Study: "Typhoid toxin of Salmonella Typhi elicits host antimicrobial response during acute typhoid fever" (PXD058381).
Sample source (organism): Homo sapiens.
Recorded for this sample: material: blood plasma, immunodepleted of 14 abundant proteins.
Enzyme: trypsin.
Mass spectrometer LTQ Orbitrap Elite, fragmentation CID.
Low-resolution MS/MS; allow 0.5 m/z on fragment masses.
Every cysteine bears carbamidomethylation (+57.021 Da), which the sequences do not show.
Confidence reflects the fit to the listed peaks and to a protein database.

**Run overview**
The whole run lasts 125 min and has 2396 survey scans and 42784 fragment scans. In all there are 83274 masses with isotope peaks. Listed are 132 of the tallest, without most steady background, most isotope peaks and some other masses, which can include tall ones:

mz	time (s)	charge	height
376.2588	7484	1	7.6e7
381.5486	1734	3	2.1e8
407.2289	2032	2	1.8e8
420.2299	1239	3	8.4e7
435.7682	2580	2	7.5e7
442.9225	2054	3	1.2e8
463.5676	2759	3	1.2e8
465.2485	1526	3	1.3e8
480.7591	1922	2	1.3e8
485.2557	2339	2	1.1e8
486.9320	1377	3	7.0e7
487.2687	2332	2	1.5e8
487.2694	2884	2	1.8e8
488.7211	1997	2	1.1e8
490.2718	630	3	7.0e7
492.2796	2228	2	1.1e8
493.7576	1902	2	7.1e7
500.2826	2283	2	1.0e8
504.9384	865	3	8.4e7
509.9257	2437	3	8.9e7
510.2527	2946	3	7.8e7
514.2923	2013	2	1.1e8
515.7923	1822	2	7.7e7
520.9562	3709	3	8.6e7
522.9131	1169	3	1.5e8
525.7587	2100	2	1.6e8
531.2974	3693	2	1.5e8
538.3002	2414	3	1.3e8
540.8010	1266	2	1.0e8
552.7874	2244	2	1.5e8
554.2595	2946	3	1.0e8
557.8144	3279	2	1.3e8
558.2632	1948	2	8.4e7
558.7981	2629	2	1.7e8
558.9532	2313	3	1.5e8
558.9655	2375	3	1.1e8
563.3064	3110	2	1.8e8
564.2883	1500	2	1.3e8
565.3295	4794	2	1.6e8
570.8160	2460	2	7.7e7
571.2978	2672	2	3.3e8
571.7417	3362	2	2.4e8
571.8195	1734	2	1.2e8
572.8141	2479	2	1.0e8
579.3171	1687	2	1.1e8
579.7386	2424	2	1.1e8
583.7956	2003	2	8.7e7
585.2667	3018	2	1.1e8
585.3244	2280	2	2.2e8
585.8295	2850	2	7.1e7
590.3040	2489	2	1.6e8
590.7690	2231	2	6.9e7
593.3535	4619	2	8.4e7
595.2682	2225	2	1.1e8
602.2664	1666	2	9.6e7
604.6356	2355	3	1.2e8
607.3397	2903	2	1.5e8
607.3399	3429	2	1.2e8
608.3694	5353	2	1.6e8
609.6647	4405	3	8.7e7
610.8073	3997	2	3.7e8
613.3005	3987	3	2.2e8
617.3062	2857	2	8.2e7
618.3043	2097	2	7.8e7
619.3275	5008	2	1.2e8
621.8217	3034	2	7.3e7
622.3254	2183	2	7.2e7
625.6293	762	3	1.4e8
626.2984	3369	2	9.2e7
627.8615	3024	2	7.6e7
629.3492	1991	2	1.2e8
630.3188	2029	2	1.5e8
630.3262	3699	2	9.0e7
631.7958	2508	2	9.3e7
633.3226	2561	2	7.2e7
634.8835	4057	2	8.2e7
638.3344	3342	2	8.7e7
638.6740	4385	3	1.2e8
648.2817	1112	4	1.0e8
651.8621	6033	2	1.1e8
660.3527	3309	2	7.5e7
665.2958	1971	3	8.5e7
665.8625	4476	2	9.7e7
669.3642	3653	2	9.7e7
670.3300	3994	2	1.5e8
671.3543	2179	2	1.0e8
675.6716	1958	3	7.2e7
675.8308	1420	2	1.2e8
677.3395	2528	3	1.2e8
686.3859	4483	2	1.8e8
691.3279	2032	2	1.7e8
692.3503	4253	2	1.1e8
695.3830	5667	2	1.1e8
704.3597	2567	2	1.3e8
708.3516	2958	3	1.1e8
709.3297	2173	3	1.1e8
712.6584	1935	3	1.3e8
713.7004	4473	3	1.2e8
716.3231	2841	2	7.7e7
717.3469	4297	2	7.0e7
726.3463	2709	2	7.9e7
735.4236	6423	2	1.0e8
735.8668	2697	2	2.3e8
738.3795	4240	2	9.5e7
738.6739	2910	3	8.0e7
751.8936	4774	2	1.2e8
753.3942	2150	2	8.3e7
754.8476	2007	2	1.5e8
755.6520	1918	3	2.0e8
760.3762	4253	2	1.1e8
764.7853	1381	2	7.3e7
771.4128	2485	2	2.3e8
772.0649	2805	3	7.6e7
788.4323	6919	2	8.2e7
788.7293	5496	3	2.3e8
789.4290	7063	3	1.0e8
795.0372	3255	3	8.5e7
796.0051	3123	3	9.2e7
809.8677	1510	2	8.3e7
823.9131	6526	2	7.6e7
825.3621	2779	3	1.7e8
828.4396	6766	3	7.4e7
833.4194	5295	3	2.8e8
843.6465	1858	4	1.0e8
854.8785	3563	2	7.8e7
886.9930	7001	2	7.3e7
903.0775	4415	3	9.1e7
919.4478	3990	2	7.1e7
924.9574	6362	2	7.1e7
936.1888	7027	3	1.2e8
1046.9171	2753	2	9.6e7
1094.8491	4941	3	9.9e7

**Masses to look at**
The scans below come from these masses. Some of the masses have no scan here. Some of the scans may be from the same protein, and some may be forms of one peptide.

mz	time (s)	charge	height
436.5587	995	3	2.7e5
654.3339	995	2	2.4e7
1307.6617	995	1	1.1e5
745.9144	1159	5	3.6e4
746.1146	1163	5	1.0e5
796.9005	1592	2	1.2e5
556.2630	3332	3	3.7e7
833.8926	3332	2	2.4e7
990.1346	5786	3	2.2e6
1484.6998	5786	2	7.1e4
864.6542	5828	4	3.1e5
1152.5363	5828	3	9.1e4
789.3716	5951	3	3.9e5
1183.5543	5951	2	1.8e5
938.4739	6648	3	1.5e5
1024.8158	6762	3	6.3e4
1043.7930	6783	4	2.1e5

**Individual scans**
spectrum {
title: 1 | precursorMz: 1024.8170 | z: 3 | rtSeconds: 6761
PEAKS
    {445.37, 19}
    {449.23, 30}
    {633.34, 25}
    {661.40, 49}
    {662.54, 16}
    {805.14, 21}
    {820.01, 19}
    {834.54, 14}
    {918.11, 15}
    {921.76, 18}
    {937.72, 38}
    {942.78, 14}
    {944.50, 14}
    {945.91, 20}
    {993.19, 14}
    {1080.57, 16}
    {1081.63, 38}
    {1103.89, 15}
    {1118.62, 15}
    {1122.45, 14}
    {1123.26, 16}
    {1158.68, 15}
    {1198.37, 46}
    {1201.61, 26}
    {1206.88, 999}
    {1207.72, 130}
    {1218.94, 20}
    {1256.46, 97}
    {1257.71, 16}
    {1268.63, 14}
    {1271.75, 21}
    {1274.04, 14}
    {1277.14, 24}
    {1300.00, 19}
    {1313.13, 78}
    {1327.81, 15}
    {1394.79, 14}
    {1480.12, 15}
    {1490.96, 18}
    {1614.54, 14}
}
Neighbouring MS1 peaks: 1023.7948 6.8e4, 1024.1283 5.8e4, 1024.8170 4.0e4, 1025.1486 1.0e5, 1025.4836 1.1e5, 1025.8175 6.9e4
Peak labels: {"449.23": "b(3)", "633.34": "a(5)", "661.40": "b(5)", "662.54": "b(5) isotope", "805.14": "y(20)^3", "1198.37": "y(20)-NH3^2", "1201.61": "b(10)-H2O", "1206.88": "y(20)^2", "1256.46": "y(21)^2", "1313.13": "y(22)^2"}
Top hit: M(ox)DWLVPATCEPIQSVFFFSGDKYYR, probability 60%
Protein: Vitronectin (VTN, P04004), if the peptide is right

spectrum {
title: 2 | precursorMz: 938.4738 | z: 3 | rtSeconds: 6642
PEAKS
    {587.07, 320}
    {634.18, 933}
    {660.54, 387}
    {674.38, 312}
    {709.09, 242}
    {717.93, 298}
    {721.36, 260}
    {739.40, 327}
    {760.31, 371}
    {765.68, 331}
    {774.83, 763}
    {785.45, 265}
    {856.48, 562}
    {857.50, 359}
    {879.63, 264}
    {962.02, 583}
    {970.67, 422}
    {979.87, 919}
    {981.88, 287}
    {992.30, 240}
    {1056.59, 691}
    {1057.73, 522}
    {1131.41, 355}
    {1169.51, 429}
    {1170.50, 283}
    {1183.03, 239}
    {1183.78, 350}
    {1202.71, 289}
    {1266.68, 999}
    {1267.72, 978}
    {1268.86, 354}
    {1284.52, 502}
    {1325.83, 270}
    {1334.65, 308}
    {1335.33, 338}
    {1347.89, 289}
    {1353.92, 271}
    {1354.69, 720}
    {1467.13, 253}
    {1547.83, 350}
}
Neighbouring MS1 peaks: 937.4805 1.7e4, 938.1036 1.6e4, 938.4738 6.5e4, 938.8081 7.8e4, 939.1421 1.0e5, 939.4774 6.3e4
Peak labels: {"674.38": "b(12)^2", "774.83": "b(14)^2", "856.48": "y(8)", "857.50": "y(8) isotope", "879.63": "b(16)^2", "979.87": "b(18)^2", "1056.59": "y(10)", "1057.73": "y(10) isotope", "1183.03": "b(22)^2", "1266.68": "y(12)", "1267.72": "y(12) isotope", "1334.65": "b(25)^2", "1353.92": "y(13)", "1547.83": "b(14)"}
Top hit: LADSKNDNDNIFLSPLSISTAFAMTK, probability 90%
Protein: Antithrombin-III (SERPINC1, P01008)

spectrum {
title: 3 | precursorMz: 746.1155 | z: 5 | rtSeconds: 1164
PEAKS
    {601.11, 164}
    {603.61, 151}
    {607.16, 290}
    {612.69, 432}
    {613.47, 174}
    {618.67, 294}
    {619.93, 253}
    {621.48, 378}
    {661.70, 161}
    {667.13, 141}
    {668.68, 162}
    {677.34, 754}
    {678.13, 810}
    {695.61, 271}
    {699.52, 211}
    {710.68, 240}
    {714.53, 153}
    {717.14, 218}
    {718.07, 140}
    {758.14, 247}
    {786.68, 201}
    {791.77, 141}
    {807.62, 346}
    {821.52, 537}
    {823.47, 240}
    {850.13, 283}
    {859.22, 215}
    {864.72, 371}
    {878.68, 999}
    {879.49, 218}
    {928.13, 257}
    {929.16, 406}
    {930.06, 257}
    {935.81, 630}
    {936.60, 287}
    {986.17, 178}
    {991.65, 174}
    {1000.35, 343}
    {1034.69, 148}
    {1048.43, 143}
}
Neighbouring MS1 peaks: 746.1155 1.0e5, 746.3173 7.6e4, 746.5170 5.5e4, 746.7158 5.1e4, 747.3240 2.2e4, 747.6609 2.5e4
Peak labels: {"621.48": "b(10)^2", "678.13": "b(11)^2", "699.52": "y(6)", "807.62": "b(13)^2", "821.52": "y(13)^2", "864.72": "b(14)^2", "878.68": "y(15)^2", "929.16": "b(15)^2", "935.81": "y(16)^2", "986.17": "b(16)^2 or y(25)^3", "1000.35": "b(8) or y(17)^2"}
Top hit: NCETHKDDQLICVNENGGCEQYCSDHTGTKR picked at isotope +1, probability 70%; NCETHKDDQLICVNEN(deam)GGCEQYCSDHTGTKR, probability 15%
Protein: Coagulation factor VII (F7, P08709), if the peptide is right

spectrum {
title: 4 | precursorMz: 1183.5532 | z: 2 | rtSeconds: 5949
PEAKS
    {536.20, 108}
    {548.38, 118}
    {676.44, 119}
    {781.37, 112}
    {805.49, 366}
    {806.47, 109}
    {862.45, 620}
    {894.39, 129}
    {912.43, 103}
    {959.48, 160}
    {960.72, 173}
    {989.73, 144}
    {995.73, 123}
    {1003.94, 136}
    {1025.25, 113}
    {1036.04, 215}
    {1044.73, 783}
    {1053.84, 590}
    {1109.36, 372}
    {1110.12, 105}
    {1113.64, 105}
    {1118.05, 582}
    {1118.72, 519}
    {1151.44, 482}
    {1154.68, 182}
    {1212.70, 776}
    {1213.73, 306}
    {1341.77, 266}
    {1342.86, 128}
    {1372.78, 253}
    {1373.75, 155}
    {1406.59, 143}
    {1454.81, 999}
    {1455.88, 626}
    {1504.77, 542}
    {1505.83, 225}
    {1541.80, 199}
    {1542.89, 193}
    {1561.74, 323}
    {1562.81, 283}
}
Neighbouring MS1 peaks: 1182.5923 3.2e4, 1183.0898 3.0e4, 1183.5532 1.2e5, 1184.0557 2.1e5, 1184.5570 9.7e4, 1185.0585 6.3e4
Peak labels: {"548.38": "b(4)", "676.44": "b(5)", "805.49": "b(6)", "806.47": "b(6) isotope", "862.45": "b(7)", "894.39": "y(7)-H2O", "912.43": "y(7)", "959.48": "b(8)", "960.72": "b(16)^2", "1053.84": "b(18)^2", "1113.64": "b(10)", "1118.05": "b(19)^2", "1154.68": "y(9)", "1212.70": "b(11)", "1213.73": "b(11) isotope", "1341.77": "b(12)", "1342.86": "b(12) isotope", "1454.81": "b(13)", "1455.88": "b(13) isotope", "1504.77": "y(13)", "1505.83": "y(13) isotope", "1541.80": "b(14)", "1542.89": "b(14) isotope", "1561.74": "y(14)", "1562.81": "y(14) isotope"}
Top hit: RLDYQEGPPGVEISCW(diox)SVEL, probability 90%
Protein: Inter-alpha-trypsin inhibitor heavy chain H4 (ITIH4, Q14624)

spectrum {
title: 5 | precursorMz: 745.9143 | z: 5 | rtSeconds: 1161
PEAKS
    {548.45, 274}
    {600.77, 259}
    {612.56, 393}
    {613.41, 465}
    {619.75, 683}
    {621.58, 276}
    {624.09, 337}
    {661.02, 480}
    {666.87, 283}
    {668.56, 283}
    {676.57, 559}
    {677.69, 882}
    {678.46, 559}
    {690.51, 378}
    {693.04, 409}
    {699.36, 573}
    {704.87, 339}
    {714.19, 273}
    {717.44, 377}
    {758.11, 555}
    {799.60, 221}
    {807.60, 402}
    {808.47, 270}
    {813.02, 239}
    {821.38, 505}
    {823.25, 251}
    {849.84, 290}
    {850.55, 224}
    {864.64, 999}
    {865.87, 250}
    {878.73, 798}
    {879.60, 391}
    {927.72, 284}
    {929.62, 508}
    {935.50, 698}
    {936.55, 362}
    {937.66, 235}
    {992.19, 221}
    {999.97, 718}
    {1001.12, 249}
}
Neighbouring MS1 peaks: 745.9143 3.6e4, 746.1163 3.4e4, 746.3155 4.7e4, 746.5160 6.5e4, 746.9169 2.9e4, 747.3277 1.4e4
Peak labels: {"621.58": "b(10)^2", "699.36": "y(6)", "758.11": "b(12)^2", "807.60": "b(13)^2", "849.84": "y(14)^2", "864.64": "b(14)^2", "878.73": "y(15)^2", "935.50": "y(16)^2", "999.97": "y(17)^2"}
Top hit: NCETHKDDQLICVNENGGCEQYCSDHTGTKR, probability 90%
Protein: Coagulation factor VII (F7, P08709)

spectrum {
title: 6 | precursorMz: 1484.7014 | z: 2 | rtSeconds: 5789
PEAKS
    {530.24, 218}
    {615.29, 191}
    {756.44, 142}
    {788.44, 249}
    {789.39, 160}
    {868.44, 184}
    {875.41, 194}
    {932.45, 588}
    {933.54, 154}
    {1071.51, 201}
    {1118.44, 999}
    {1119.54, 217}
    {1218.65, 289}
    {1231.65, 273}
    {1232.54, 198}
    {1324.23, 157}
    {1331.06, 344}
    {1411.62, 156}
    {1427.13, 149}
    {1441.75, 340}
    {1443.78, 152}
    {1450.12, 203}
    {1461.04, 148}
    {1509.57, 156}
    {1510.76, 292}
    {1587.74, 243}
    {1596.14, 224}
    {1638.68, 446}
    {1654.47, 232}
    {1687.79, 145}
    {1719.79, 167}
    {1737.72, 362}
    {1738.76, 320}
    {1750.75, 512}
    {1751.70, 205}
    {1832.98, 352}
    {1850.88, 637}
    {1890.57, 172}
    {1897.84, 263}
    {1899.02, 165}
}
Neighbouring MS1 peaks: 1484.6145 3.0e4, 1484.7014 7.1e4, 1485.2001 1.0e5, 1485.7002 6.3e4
Peak labels: {"530.24": "a(5)", "615.29": "b(6)", "788.44": "y(8)", "789.39": "y(8) isotope", "868.44": "b(9)-H2O", "875.41": "y(9)", "932.45": "y(10)", "933.54": "y(10) isotope", "1071.51": "b(11)", "1118.44": "y(11)", "1119.54": "y(11) isotope", "1218.65": "b(12)", "1231.65": "y(12)", "1232.54": "y(12) isotope", "1324.23": "y(25)^2", "1411.62": "y(27)^2", "1509.57": "b(14)", "1587.74": "y(15)", "1638.68": "b(15)", "1719.79": "b(16)-H2O", "1737.72": "b(16)", "1738.76": "b(16) isotope", "1750.75": "y(16)", "1751.70": "y(16) isotope", "1832.98": "b(17)-H2O", "1850.88": "b(17)", "1897.84": "y(17)", "1899.02": "y(17) isotope"}
Top hit: FSSHVGGTLGQFYQEVLWGSPAASDDGR, probability 90%
Protein: Inter-alpha-trypsin inhibitor heavy chain H4 (ITIH4, Q14624)

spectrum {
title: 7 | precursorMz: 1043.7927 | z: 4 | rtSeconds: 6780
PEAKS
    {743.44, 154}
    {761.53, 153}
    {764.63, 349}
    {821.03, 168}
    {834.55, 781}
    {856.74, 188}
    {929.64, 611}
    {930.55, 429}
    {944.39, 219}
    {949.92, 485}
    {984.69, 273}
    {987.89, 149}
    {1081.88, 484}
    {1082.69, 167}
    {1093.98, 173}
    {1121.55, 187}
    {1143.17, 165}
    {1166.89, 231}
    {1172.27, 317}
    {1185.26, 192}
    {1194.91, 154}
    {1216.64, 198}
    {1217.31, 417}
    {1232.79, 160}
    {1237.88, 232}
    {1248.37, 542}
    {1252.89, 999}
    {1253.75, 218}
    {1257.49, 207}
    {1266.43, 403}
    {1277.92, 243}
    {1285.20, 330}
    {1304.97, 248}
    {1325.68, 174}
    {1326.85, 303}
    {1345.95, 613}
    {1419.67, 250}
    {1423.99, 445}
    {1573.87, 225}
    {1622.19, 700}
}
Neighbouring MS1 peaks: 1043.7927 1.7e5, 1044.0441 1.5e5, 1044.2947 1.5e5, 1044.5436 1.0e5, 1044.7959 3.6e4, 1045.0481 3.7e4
Peak labels: {"743.44": "y(7)-H2O", "761.53": "y(7)", "764.63": "b(13)^2", "821.03": "b(14)^2", "834.55": "y(15)^2", "929.64": "y(9)", "930.55": "y(9) isotope", "944.39": "b(16)^2", "949.92": "b(24)^3", "984.69": "y(18)^2", "987.89": "b(17)^2", "1081.88": "b(28)^3", "1143.17": "y(21)^2", "1172.27": "y(31)^3", "1216.64": "y(22)^2", "1252.89": "b(22)^2", "1266.43": "y(23)^2", "1325.68": "y(13)", "1345.95": "b(23)^2", "1423.99": "b(24)^2", "1573.87": "y(28)^2", "1622.19": "b(28)^2"}
Top hit: ILDDLSPRDQFNLIVFSTEATQWRPSLVPASAENVNK picked at isotope +1, probability 30%
Protein: Inter-alpha-trypsin inhibitor heavy chain H4 (ITIH4, Q14624), if the peptide is right

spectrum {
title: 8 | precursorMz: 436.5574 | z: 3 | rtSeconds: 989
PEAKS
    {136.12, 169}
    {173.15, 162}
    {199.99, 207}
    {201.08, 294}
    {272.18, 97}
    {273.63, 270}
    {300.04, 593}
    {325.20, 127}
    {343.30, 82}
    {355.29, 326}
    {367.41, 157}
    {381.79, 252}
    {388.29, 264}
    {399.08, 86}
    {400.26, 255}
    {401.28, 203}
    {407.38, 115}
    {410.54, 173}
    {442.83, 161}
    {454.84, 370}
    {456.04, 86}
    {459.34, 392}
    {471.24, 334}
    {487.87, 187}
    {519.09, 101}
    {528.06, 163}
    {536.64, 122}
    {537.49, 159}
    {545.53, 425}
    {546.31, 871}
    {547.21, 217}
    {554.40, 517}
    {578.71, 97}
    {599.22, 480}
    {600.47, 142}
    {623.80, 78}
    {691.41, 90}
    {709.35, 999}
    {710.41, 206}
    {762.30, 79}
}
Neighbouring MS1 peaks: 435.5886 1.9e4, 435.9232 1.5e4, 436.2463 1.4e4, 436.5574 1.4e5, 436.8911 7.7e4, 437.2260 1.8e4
Peak labels: {"136.12": "imm Y", "173.15": "a(2)", "201.08": "b(2)", "272.18": "b(3)", "273.63": "y(6)^2", "300.04": "b(6)^2", "355.29": "y(7)^2", "381.79": "b(7)^2", "388.29": "y(4)", "400.26": "b(4)", "454.84": "y(9)^2", "459.34": "y(5)", "471.24": "b(5)", "519.09": "y(10)^2", "545.53": "b(11)^2 or y(11)-H2O^2", "546.31": "y(6)", "547.21": "y(6) isotope", "554.40": "y(11)^2", "599.22": "b(6)", "691.41": "y(7)-H2O", "709.35": "y(7)", "710.41": "y(7) isotope", "762.30": "b(7)"}
Top hit: AEAQAQYSAAVAK, probability 99%
Protein: Inter-alpha-trypsin inhibitor heavy chain H4 (ITIH4, Q14624)

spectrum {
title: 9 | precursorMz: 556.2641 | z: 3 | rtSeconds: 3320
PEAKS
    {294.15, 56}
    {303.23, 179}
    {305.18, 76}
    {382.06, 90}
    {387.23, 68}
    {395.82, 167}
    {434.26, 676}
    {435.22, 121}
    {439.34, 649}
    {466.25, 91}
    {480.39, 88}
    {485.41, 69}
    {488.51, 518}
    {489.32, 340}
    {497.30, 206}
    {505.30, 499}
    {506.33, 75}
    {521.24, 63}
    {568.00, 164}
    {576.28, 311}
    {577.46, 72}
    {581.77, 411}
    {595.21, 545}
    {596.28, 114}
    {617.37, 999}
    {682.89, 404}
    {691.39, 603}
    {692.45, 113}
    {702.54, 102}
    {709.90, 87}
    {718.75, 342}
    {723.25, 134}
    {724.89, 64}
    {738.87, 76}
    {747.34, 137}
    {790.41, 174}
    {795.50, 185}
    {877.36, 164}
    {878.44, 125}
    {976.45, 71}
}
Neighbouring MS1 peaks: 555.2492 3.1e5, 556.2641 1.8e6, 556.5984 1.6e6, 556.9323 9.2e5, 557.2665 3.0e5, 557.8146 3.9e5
Peak labels: {"303.23": "y(3)", "395.82": "y(8)^2", "434.26": "y(4)", "435.22": "y(4) isotope", "439.34": "b(8)^2 or b(3)", "488.51": "y(10)^2", "505.30": "y(5)", "506.33": "y(5) isotope", "576.28": "y(6)", "577.46": "y(6) isotope", "581.77": "b(11)^2", "595.21": "b(5)", "596.28": "b(5) isotope", "617.37": "b(12)^2", "682.89": "b(13)^2", "691.39": "y(7)", "692.45": "y(7) isotope", "718.75": "b(14)^2", "790.41": "y(8)", "877.36": "b(8)", "976.45": "b(9)"}
Top hit: DWHGVPGQVDAAMAGR, probability 99%
Protein: Vitronectin (VTN, P04004)

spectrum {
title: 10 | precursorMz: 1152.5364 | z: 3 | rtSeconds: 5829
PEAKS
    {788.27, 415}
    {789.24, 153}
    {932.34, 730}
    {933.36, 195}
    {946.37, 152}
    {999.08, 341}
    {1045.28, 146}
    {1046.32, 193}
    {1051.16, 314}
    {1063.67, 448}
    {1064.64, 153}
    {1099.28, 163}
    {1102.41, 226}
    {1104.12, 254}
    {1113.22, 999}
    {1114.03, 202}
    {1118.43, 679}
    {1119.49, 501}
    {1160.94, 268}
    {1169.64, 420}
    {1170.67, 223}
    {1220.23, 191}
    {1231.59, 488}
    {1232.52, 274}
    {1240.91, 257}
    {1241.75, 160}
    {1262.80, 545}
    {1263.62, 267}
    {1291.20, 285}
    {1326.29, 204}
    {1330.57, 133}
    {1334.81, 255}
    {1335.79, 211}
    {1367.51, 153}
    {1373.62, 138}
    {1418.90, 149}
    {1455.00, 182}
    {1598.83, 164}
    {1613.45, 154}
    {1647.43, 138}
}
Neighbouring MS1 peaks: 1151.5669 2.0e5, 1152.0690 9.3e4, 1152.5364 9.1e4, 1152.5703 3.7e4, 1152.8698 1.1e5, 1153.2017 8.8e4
Compared with scan 6, this peptide measures about 487.20 Da heavier. Recurring here: scan 6's y(8), y(10), y(11) and y(12). Shifted by that mass: that scan's b(6) to 1102.41 (b(10) here).
Peak labels: {"788.27": "y(8)", "789.24": "y(8) isotope", "932.34": "y(10)", "933.36": "y(10) isotope", "946.37": "b(8)", "999.08": "b(18)^2", "1045.28": "b(9)", "1063.67": "b(19)^2", "1102.41": "b(10)", "1104.12": "b(20)-H2O^2", "1113.22": "b(20)^2", "1118.43": "y(11)", "1119.49": "y(11) isotope", "1169.64": "b(21)^2", "1231.59": "y(12)", "1262.80": "b(22)^2", "1291.20": "b(23)^2", "1330.57": "y(13)", "1334.81": "b(24)^2", "1367.51": "y(26)^2", "1373.62": "b(13)", "1418.90": "b(26)^2"}
Top hit: DTDRFSSHVGGTLGQFYQEVLWGSPAASDDGR, probability 90%
Protein: Inter-alpha-trypsin inhibitor heavy chain H4 (ITIH4, Q14624)

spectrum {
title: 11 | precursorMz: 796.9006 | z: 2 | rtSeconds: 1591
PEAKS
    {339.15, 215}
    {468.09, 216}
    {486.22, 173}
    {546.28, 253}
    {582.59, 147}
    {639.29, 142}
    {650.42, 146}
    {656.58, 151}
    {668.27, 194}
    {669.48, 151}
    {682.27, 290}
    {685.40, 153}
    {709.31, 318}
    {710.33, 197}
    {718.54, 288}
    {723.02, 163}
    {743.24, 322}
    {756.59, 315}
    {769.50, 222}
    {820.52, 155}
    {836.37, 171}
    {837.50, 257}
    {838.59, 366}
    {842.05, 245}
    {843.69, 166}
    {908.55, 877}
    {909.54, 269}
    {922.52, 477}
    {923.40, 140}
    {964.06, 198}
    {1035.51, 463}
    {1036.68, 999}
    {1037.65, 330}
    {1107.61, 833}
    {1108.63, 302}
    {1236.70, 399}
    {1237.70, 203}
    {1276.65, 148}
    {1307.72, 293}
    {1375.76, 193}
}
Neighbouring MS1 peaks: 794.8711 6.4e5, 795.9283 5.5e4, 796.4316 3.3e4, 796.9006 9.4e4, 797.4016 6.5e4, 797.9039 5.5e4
Compared with scan 8, this peptide measures about 285.14 Da heavier. The peaks in common include that scan's y(6) and y(7). Shifted by that mass: scan 8's b(2) to 486.22 (b(4) here), b(4) to 685.40 (b(6) here), b(5) to 756.59 (b(7) here).
Peak labels: {"339.15": "b(3)-H2O", "486.22": "b(4)", "546.28": "y(6)", "668.27": "b(6)-NH3", "685.40": "b(6)", "709.31": "y(7)", "718.54": "y(14)^2", "756.59": "b(7)", "820.52": "y(8)-NH3", "837.50": "y(8)", "908.55": "y(9)", "909.54": "y(9) isotope", "1036.68": "y(10)", "1037.65": "y(10) isotope", "1107.61": "y(11)", "1108.63": "y(11) isotope", "1236.70": "y(12)", "1237.70": "y(12) isotope", "1276.65": "b(12)", "1307.72": "y(13)", "1375.76": "b(13)"}
Top hit: (fo)-EKAEAQAQYSAAVAK, probability 90%
Protein: Inter-alpha-trypsin inhibitor heavy chain H4 (ITIH4, Q14624)

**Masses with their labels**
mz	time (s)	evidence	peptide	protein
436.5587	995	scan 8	AEAQAQYSAAVAK	ITIH4
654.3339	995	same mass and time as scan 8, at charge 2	AEAQAQYSAAVAK	ITIH4
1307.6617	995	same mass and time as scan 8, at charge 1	AEAQAQYSAAVAK	ITIH4
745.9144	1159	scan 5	NCETHKDDQLICVNENGGCEQYCSDHTGTKR	F7
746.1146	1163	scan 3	NCETHKDDQLICVNENGGCEQYCSDHTGTKR picked at isotope +1 (uncertain)	F7, if the peptide is right
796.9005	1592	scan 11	(fo)-EKAEAQAQYSAAVAK	ITIH4
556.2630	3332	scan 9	DWHGVPGQVDAAMAGR	VTN
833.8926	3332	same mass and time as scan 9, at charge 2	DWHGVPGQVDAAMAGR	VTN
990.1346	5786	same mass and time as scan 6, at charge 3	FSSHVGGTLGQFYQEVLWGSPAASDDGR	ITIH4
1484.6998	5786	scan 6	FSSHVGGTLGQFYQEVLWGSPAASDDGR	ITIH4
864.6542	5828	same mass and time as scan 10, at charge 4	DTDRFSSHVGGTLGQFYQEVLWGSPAASDDGR	ITIH4
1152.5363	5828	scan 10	DTDRFSSHVGGTLGQFYQEVLWGSPAASDDGR	ITIH4
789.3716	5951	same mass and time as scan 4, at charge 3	RLDYQEGPPGVEISCW(diox)SVEL	ITIH4
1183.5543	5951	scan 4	RLDYQEGPPGVEISCW(diox)SVEL	ITIH4
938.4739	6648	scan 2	LADSKNDNDNIFLSPLSISTAFAMTK	SERPINC1
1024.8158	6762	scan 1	M(ox)DWLVPATCEPIQSVFFFSGDKYYR (uncertain)	VTN, if the peptide is right
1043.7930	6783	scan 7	ILDDLSPRDQFNLIVFSTEATQWRPSLVPASAENVNK picked at isotope +1 (only a guess)	ITIH4, if the peptide is right

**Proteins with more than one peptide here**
- Scans 4, 6, 8, 10 and 11: 5 peptides of Inter-alpha-trypsin inhibitor heavy chain H4 (ITIH4, Q14624). These scans cover residues 97-111, 863-894 and 911-930 of its 930 residues. Scan 7 may belong here too.